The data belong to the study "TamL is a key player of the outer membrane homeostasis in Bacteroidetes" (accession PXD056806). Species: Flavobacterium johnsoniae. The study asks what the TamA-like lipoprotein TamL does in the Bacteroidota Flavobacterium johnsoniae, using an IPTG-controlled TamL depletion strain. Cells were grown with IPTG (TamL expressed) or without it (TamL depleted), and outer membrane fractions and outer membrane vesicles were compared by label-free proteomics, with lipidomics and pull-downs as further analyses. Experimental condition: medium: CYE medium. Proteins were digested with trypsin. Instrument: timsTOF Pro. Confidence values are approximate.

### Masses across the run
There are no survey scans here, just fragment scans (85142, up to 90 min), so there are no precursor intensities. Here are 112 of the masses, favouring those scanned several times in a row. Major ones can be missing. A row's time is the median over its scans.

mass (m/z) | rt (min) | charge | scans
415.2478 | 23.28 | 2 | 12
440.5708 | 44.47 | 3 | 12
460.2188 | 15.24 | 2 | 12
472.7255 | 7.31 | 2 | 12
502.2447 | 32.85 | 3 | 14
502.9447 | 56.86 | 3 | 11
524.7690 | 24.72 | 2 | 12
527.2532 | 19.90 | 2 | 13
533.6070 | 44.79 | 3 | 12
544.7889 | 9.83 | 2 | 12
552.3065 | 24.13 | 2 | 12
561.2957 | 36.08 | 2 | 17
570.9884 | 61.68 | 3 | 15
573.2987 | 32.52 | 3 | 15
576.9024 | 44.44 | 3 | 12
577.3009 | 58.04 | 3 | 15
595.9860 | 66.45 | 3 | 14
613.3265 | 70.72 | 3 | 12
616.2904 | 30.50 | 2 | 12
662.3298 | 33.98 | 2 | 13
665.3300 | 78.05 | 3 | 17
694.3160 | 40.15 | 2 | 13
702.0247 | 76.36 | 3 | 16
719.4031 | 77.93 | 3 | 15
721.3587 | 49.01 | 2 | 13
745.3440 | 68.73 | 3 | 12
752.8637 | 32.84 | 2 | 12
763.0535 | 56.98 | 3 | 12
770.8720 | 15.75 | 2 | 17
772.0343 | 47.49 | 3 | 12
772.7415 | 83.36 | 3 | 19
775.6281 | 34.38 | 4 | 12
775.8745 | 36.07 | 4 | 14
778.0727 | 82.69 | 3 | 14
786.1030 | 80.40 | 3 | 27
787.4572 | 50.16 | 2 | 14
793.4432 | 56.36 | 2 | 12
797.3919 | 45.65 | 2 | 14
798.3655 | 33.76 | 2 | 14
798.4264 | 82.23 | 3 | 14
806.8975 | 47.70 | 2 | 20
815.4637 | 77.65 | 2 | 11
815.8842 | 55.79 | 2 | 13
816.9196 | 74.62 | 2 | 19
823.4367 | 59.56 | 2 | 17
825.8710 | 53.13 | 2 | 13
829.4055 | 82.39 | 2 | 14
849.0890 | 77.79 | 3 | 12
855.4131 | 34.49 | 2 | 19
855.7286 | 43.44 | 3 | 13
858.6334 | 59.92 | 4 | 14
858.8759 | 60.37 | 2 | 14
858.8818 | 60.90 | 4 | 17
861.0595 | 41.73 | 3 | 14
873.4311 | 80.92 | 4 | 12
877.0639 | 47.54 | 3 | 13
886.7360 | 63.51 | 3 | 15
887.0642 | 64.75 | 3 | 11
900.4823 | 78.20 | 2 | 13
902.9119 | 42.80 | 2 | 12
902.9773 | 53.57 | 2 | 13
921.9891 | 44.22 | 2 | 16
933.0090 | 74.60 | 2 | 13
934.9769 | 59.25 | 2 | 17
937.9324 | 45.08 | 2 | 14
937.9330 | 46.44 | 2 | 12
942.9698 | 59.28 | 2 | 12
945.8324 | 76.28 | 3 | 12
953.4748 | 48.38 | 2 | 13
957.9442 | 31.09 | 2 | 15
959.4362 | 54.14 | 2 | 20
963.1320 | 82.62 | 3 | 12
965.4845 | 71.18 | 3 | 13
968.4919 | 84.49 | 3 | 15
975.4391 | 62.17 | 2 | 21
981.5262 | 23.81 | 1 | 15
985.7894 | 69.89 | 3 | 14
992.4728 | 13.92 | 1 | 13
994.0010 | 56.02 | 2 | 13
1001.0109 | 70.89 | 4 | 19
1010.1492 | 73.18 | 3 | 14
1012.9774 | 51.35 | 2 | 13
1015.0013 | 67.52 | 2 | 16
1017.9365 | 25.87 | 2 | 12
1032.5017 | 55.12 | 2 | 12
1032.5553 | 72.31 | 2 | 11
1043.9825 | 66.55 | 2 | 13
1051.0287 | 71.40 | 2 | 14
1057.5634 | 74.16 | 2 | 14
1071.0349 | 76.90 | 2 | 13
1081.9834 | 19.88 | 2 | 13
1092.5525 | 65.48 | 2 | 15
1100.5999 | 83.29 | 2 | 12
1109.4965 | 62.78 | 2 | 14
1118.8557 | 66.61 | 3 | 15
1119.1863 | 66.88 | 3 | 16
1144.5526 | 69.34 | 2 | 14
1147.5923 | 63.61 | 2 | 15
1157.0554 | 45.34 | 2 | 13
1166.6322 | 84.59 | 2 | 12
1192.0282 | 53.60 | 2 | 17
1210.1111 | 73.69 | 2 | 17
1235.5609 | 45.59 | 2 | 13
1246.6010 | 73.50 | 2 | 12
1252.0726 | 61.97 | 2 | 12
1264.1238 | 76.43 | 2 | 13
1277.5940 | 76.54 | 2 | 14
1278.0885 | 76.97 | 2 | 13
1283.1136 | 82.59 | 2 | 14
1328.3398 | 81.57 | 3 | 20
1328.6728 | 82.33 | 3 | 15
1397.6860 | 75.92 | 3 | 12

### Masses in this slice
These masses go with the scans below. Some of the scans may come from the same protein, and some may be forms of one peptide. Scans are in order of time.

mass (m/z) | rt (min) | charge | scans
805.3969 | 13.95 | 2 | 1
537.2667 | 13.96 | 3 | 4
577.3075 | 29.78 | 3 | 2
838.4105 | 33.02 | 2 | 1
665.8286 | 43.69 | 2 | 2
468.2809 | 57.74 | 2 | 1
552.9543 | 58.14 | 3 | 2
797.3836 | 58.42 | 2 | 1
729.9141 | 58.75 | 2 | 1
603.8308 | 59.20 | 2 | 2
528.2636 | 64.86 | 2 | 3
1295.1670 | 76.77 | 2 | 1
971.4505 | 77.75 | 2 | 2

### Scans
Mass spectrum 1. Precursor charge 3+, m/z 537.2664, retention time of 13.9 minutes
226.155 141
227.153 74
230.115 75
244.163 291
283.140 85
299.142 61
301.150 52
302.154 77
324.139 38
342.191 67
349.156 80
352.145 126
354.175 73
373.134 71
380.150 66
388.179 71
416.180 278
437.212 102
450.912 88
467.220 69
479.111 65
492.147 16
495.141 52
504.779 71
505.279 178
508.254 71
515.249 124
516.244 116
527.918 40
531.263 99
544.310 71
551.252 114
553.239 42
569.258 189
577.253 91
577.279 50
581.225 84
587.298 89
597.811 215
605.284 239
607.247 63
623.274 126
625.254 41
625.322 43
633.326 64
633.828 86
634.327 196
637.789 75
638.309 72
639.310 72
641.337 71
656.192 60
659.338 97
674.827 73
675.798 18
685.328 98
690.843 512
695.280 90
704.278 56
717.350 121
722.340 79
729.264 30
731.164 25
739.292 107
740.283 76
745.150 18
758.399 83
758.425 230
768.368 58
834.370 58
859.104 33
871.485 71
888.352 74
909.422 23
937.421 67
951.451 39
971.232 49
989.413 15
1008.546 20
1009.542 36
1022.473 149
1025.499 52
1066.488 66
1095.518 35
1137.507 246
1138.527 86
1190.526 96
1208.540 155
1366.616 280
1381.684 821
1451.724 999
Interpreted peaks: 1451.724 y14 | 690.843 y13 2+ | 244.163 y2 | 1366.616 b14 | 416.180 b5 | 597.811 y11 2+ | 226.155 y2-H2O | 717.350 y14-H2O 2+ | 739.292 b8 | 437.212 int GEHI | 531.263 parent-H2O 3+ | 659.338 y6 | 633.828 y12 2+ isotope | 758.399 y7 | 230.115 b3 | 373.134 int DAGE | 504.779 y9 2+ | 544.310 y5 | 641.337 y6-H2O | 871.485 y8 | 467.220 b10-H2O 2+ | 1066.488 b11 | 633.326 y12 2+ | 768.368 y15-NH3 2+ | 834.370 b9-H2O | 301.150 int DGK | 553.239 b12-H2O 2+ | 951.451 b10 | 1008.546 y9
Candidates:
1. GTADAGEHIVDGKDPK | 0.99
From: Uncharacterized conserved protein YbbC, DUF1343 family (SAMN05444388_102378, A0A1M5J472)

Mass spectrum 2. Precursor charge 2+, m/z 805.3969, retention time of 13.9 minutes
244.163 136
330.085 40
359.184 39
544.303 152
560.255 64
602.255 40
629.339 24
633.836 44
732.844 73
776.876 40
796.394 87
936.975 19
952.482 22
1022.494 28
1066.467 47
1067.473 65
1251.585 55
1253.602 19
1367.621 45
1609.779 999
Same neutral mass as scan 1, in a different charge state and at about the same time. Recurring here: scan 1's b11, y2 and y5.
Interpreted peaks: 544.303 y5 | 244.163 y2 | 1251.585 b13 | 1066.467 b11 | 776.876 y15 2+
Candidates:
1. GTADAGEHIVDGKDPK | 0.90
From: Uncharacterized conserved protein YbbC, DUF1343 family (SAMN05444388_102378, A0A1M5J472)

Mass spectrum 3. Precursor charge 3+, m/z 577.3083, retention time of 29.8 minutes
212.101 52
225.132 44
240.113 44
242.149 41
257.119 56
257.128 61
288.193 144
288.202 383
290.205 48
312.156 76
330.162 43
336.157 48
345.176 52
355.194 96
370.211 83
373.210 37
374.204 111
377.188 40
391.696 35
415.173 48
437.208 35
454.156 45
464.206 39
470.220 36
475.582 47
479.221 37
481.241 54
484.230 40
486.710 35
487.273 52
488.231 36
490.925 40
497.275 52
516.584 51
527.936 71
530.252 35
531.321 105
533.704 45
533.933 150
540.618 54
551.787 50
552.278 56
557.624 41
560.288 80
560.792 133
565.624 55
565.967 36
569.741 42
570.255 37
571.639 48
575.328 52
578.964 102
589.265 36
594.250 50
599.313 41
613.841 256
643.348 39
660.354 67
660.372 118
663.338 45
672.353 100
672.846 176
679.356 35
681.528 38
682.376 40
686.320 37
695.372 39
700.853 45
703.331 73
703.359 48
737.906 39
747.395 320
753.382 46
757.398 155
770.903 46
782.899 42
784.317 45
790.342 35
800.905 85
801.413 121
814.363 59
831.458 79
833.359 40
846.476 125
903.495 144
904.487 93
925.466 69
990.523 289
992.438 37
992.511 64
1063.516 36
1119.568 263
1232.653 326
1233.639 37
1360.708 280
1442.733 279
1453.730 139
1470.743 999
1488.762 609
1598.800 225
Interpreted peaks: 1470.743 y13-H2O | 1488.762 y13 | 288.202 y2 | 1232.653 y11 | 747.395 y6 | 990.523 y9 | 1360.708 y12 | 1442.733 b13 | 1119.568 y10 | 1598.800 y14-H2O | 903.495 y8 | 846.476 y7 | 660.372 y5 | 374.204 y6 2+ | 531.321 y4 | 672.353 y12-NH3 2+ | 370.211 b3 | 560.288 y10 2+ | 481.241 b4-NH3 | 345.176 int SEK | 571.639 parent-NH3 3+ | 242.149 b2 | 643.348 y5-NH3
Candidates:
1. LQQQIESGVSEKDIR | 0.99
From: Uncharacterized conserved protein YbbC, DUF1343 family (SAMN05444388_102378, A0A1M5J472)

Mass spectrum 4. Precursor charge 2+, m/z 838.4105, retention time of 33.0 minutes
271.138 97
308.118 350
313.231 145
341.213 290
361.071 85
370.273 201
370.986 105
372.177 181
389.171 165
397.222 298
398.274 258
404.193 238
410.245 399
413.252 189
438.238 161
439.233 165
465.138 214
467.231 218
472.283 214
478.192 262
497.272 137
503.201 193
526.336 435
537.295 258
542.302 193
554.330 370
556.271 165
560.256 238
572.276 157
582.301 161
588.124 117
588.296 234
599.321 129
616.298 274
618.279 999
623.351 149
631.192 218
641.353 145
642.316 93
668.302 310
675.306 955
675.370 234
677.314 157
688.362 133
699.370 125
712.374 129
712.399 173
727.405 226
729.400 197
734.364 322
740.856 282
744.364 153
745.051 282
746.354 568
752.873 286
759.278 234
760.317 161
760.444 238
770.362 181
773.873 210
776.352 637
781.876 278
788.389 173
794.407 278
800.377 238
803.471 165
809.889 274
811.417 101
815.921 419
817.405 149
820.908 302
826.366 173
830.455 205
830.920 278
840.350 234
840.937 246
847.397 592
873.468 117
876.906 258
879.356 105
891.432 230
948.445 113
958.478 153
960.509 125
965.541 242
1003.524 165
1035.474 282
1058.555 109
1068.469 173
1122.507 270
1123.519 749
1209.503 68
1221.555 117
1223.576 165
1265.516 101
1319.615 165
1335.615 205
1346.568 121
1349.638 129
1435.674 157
Interpreted peaks: 618.279 y6 | 675.306 y7 | 776.352 y8 | 847.397 y9 | 746.354 y16 2+ | 526.336 a6 | 554.330 b6 | 668.302 y14 2+ | 341.213 b4 | 1035.474 y11 | 781.876 y17 2+ | 1122.507 y12 | 537.295 b6-NH3 | 1335.615 y14 | 389.171 y4-NH3 | 438.238 b5-NH3 | 623.351 b7-H2O | 641.353 b7 | 1221.555 y13 | 948.445 y10 | 1058.555 b12 | 811.417 b9-H2O | 271.138 int GVN
Candidates:
1. IAGVNVSSTATGPN(+0.98)GSSR | 0.85
2. another sequence or form | 0.15
From: SusC-like TonB-dependent receptor (Fjoh_0665, A5FM73)

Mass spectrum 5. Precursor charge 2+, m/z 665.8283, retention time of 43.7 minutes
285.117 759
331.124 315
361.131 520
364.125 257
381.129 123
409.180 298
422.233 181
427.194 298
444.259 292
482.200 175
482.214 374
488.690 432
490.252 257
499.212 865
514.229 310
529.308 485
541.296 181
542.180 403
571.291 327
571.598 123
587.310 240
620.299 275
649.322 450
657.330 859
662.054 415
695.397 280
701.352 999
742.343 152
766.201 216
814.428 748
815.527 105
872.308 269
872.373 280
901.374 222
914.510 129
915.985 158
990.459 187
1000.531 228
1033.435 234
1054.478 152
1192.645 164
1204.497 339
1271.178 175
Interpreted peaks: 701.352 y6 | 499.212 b6-H2O | 814.428 y7 | 571.291 y11-NH3 2+ | 331.124 b4 | 490.252 y4 | 587.310 y5 | 1000.531 y9
Candidates:
1. GDGTSVINPDDIK | 0.90
From: SusC-like TonB-dependent receptor (Fjoh_0665, A5FM73)

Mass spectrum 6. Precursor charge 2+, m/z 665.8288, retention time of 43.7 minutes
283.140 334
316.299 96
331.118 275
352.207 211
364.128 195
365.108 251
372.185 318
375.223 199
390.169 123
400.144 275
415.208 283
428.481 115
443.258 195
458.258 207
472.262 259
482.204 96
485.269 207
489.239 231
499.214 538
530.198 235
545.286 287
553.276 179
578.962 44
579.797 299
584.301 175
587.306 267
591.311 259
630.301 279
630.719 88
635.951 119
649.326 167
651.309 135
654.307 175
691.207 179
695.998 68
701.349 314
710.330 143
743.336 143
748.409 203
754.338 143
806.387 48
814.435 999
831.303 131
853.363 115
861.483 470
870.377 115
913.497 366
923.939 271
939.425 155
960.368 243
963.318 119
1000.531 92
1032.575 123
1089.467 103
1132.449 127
The same precursor as scan 5 and at about the same time. Shared peaks include scan 5's b4, y5, y6, y7 and y9.
Interpreted peaks: 814.435 y7 | 499.214 b6-H2O | 913.497 y8 | 701.349 y6 | 579.797 y11 2+ | 630.301 b7 | 331.118 b4 | 400.144 b5-H2O | 587.306 y5 | 375.223 y3 | 1000.531 y9
Candidates:
1. GDGTSVINPDDIK | 0.99
From: SusC-like TonB-dependent receptor (Fjoh_0665, A5FM73)

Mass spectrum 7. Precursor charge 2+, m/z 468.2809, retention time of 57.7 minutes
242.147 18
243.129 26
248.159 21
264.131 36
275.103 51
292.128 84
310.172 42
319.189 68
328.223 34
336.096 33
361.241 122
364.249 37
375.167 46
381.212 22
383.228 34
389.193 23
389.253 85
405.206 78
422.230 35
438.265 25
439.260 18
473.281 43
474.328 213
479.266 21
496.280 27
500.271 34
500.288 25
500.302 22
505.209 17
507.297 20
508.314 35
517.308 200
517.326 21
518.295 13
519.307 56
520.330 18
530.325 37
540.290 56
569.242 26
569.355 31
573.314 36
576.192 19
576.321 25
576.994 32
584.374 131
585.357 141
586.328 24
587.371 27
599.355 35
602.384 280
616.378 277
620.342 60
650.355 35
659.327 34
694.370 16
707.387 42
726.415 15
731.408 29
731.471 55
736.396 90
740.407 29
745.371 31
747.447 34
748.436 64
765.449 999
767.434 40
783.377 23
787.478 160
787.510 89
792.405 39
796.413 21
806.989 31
Interpreted peaks: 765.449 y6 | 602.384 y5 | 474.328 y4 | 585.357 y5-NH3 | 584.374 y5-H2O | 361.241 y3 | 292.128 int YQ | 264.131 int YQ-CO | 328.223 int ILT | 383.228 y6 2+ | 248.159 y2 | 242.147 int QI | 518.295 int LYQI
Candidates:
1. GLYQILTK | 0.99
From: Pimeloyl-ACP methyl ester carboxylesterase (SAMN05444388_1124, A0A1M5TQE2)

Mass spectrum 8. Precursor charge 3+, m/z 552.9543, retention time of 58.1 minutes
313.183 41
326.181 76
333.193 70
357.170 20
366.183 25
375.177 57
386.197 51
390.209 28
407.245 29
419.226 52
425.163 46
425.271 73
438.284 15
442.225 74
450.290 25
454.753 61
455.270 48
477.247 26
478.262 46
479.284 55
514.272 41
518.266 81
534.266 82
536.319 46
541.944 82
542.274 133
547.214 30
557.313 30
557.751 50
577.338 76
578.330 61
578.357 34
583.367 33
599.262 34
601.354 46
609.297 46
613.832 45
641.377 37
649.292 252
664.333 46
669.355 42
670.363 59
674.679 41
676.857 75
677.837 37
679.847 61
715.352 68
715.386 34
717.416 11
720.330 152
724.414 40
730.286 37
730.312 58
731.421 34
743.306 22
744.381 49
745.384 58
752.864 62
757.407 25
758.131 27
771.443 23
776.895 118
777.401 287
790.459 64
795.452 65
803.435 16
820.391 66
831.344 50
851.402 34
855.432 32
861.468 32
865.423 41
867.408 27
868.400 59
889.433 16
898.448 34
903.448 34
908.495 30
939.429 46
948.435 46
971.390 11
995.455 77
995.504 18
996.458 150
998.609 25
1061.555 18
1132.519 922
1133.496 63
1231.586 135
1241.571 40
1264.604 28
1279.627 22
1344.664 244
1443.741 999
Interpreted peaks: 1443.741 y14 | 1132.519 y11 | 649.292 y6 | 1344.664 y13 | 720.330 y7 | 1231.586 y12 | 534.266 y5 | 995.455 y10 | 333.193 y2 | 790.459 b8 | 557.751 y11-H2O 2+ | 664.333 y13-NH3 2+ | 313.183 b3 | 390.209 y3 | 867.408 y8 | 477.247 y4
Candidates:
1. NVVLVHGAFADGSGWK | 0.99
From: Pimeloyl-ACP methyl ester carboxylesterase (SAMN05444388_1124, A0A1M5TQE2)

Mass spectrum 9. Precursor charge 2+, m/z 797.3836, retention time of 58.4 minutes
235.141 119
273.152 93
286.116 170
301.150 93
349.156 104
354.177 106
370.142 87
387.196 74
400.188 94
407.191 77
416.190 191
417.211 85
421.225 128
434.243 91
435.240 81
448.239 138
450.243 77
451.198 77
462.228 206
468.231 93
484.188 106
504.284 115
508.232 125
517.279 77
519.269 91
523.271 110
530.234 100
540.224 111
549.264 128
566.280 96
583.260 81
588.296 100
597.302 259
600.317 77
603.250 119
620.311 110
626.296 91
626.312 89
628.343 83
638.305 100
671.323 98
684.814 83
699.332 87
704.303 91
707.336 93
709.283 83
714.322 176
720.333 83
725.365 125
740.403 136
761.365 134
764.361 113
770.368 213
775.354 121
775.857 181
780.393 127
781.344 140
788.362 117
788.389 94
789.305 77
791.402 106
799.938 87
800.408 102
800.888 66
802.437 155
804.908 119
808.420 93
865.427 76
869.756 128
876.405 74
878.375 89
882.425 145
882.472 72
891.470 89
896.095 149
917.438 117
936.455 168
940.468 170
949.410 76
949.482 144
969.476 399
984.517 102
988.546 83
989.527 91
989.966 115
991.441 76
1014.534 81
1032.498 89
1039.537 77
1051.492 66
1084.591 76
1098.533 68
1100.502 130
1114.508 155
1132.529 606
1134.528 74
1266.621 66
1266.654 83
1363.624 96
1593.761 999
Interpreted peaks: 1593.761 parent | 1132.529 y10 | 969.476 y9 | 462.228 b5 | 1114.508 y10-H2O | 882.425 y8 | 788.362 parent-H2O 2+ | 349.156 b4 | 707.336 y6-NH3 | 434.243 a5
Candidates:
1. FGGSLYSGTDLYGTR | 0.90
From: SusC-like TonB-dependent receptor (Fjoh_0665, A5FM73)

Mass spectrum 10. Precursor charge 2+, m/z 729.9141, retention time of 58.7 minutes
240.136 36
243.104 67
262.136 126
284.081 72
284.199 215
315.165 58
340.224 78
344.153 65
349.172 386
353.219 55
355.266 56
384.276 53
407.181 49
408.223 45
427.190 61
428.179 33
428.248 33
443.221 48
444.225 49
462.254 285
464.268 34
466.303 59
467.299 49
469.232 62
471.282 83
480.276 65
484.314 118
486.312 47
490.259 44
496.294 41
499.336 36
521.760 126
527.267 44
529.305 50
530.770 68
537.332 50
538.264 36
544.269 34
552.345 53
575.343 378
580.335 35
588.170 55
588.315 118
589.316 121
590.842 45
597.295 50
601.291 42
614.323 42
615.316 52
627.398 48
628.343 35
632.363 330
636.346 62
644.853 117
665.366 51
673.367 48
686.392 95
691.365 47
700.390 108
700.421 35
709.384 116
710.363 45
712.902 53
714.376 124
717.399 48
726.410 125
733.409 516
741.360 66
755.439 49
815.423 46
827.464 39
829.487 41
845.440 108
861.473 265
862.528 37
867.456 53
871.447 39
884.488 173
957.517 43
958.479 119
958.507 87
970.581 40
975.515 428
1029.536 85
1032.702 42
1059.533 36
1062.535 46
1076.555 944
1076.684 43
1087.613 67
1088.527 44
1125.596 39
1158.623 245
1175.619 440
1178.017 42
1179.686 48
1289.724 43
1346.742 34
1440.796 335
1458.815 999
Interpreted peaks: 1458.815 parent | 1076.555 y10 | 733.409 y7 | 1175.619 y11 | 975.515 y9 | 349.172 y3 | 575.343 y5 | 632.363 y6 | 462.254 y4 | 861.473 y8 | 1158.623 y11-NH3 | 284.199 b3 | 884.488 b9 | 262.136 y2 | 726.410 b7 | 958.479 y9-NH3 | 484.314 b5 | 588.315 y11 2+ | 644.853 y12 2+ | 709.384 b7-NH3 | 636.346 y12-NH3 2+ | 466.303 b5-H2O | 315.165 int VTN | 867.456 b9-NH3 | 443.221 int VTNQ | 673.367 y13 2+ | 1179.686 b12-H2O | 957.517 y9-H2O | 827.464 b8 | 1059.533 y10-NH3 | 580.335 b6-H2O | 428.248 int IVTN
Candidates:
1. IGIVTNQTGILSDK | 0.99
From: Uncharacterized conserved protein YbbC, DUF1343 family (SAMN05444388_102378, A0A1M5J472)

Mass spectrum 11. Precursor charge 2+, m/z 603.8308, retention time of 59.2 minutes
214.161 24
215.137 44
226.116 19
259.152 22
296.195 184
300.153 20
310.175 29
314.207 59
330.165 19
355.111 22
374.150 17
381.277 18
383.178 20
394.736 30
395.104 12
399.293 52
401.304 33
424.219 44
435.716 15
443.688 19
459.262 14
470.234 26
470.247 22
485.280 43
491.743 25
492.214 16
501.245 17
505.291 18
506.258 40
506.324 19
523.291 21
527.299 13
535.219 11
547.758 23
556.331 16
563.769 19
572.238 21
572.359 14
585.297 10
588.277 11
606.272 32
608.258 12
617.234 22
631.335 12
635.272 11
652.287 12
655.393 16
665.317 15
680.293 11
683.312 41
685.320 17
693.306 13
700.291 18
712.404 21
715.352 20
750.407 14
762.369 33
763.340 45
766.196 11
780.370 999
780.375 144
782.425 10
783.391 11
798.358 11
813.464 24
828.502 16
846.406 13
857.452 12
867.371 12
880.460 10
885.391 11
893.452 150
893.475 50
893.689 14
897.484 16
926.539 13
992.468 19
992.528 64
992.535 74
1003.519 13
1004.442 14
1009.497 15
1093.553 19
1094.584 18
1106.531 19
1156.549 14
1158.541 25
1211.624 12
Interpreted peaks: 780.370 y6 | 296.195 b3-H2O | 893.452 y7 | 992.528 y8 | 314.207 b3 | 763.340 y6-NH3 | 424.219 y3 | 215.137 b2 | 683.312 y5 | 506.258 y4-NH3 | 310.175 y2 | 523.291 y4 | 1093.553 y9 | 506.324 b5-H2O | 374.150 int C(+57.02)VN | 897.484 b8 | 880.460 b8-NH3
Candidates:
1. LTVIPC(+57.02)VNYK | 0.99
From: Uncharacterized conserved protein YbbC, DUF1343 family (SAMN05444388_102378, A0A1M5J472)

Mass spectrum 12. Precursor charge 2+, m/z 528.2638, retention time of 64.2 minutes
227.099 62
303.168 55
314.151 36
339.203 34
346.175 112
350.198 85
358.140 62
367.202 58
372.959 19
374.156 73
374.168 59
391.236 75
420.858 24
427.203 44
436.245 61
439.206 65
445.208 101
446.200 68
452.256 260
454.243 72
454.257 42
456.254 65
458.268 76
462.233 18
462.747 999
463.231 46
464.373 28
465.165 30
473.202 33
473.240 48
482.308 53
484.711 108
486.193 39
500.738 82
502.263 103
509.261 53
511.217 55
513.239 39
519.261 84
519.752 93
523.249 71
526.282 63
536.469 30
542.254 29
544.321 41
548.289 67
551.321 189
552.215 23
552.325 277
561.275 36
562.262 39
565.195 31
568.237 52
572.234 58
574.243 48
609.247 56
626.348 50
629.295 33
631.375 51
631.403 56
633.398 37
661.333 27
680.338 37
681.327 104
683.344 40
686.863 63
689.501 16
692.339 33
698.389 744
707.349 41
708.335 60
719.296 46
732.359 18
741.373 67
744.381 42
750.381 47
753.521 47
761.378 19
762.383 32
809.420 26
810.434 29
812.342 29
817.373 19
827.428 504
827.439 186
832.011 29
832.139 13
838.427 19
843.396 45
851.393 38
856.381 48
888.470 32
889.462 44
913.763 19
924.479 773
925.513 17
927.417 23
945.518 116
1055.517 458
Interpreted peaks: 462.747 y8 2+ | 924.479 y8 | 698.389 y6 | 827.428 y7 | 452.256 y4 | 551.321 y5 | 519.752 parent-NH3 2+ | 519.261 parent-H2O 2+ | 358.140 b3 | 473.240 int PEFV | 809.420 y7-H2O
Candidates:
1. MPEFVSFAK | 0.99
From: SusC-like TonB-dependent receptor (Fjoh_0665, A5FM73)

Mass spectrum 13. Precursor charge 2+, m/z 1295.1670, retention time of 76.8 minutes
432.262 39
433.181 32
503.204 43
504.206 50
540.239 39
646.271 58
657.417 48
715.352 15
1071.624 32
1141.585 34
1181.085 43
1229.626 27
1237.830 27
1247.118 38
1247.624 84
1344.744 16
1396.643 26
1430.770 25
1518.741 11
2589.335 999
Interpreted peaks: 2589.335 parent | 657.417 y6 | 503.204 b5 | 1141.585 b11-H2O | 1071.624 y11 | 1430.770 y15 | 715.352 b7 | 1518.741 b15
Candidates:
1. ATTNDIVETTISNASGANTALLNLGK | 0.60
2. another sequence or form | 0.40
From: SusC-like TonB-dependent receptor (Fjoh_0665, A5FM73), if the peptide is right

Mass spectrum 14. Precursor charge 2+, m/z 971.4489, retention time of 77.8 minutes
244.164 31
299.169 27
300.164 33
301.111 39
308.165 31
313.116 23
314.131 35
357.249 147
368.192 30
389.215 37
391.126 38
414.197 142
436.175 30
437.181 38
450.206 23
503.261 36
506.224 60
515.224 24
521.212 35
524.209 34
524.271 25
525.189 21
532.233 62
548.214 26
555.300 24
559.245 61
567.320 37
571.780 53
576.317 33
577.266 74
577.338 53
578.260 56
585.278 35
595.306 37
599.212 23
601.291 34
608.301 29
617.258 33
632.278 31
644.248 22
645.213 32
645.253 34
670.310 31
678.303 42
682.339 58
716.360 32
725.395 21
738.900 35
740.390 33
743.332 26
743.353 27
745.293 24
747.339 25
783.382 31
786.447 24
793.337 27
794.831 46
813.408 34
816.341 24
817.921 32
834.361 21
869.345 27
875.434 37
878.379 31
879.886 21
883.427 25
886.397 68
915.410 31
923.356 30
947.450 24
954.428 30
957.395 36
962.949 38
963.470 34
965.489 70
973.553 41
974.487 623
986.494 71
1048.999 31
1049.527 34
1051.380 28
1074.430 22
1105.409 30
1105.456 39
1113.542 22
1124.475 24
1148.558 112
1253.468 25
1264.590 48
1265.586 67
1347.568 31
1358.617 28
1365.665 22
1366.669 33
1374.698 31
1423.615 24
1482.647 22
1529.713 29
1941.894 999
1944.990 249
Interpreted peaks: 1941.894 parent | 357.249 y3 | 414.197 b4 | 577.266 b5 | 986.494 y8 | 886.397 y14 2+ | 1265.586 y10 isotope | 559.245 b5-H2O | 577.338 y5 | 1264.590 y10 | 678.303 b6 | 962.949 parent-NH3 2+ | 244.164 y2 | 1347.568 b11-H2O | 299.169 b3 | 793.337 b7
Candidates:
1. IGQDYTDYDFFGYIPK | 0.99
From: SusC-like TonB-dependent receptor (Fjoh_0665, A5FM73)

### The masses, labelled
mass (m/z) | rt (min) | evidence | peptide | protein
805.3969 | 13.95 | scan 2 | GTADAGEHIVDGKDPK | Uncharacterized conserved protein YbbC, DUF1343 family (A0A1M5J472)
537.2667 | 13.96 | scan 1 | GTADAGEHIVDGKDPK | Uncharacterized conserved protein YbbC, DUF1343 family (A0A1M5J472)
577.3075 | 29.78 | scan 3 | LQQQIESGVSEKDIR | Uncharacterized conserved protein YbbC, DUF1343 family (A0A1M5J472)
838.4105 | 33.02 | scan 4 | IAGVNVSSTATGPN(+0.98)GSSR | SusC-like TonB-dependent receptor (A5FM73)
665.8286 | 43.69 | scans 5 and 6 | GDGTSVINPDDIK | SusC-like TonB-dependent receptor (A5FM73)
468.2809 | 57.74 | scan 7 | GLYQILTK | Pimeloyl-ACP methyl ester carboxylesterase (A0A1M5TQE2)
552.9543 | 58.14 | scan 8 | NVVLVHGAFADGSGWK | Pimeloyl-ACP methyl ester carboxylesterase (A0A1M5TQE2)
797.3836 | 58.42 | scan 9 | FGGSLYSGTDLYGTR | SusC-like TonB-dependent receptor (A5FM73)
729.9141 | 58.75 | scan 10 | IGIVTNQTGILSDK | Uncharacterized conserved protein YbbC, DUF1343 family (A0A1M5J472)
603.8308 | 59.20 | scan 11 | LTVIPC(+57.02)VNYK | Uncharacterized conserved protein YbbC, DUF1343 family (A0A1M5J472)
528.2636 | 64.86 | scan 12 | MPEFVSFAK | SusC-like TonB-dependent receptor (A5FM73)
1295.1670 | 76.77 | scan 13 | ATTNDIVETTISNASGANTALLNLGK (uncertain) | SusC-like TonB-dependent receptor (A5FM73), if the peptide is right
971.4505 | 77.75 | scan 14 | IGQDYTDYDFFGYIPK | SusC-like TonB-dependent receptor (A5FM73)

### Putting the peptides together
- Scans 1, 2, 3, 10 and 11: 4 peptides of Uncharacterized conserved protein YbbC, DUF1343 family (SAMN05444388_102378, A0A1M5J472). These scans cover residues 60-73, 99-114, 232-241 and 365-379 of its 399 residues.
- Scans 4, 5, 6, 9, 12 and 14: 5 peptides of SusC-like TonB-dependent receptor (Fjoh_0665, A5FM73). These scans cover residues 162-179, 227-239, 507-522, 662-670 and 903-917 of its 1051 residues. Scan 13 may belong here too.
- Scans 7 and 8: 2 peptides of Pimeloyl-ACP methyl ester carboxylesterase (SAMN05444388_1124, A0A1M5TQE2). These scans cover residues 34-57 of its 255 residues.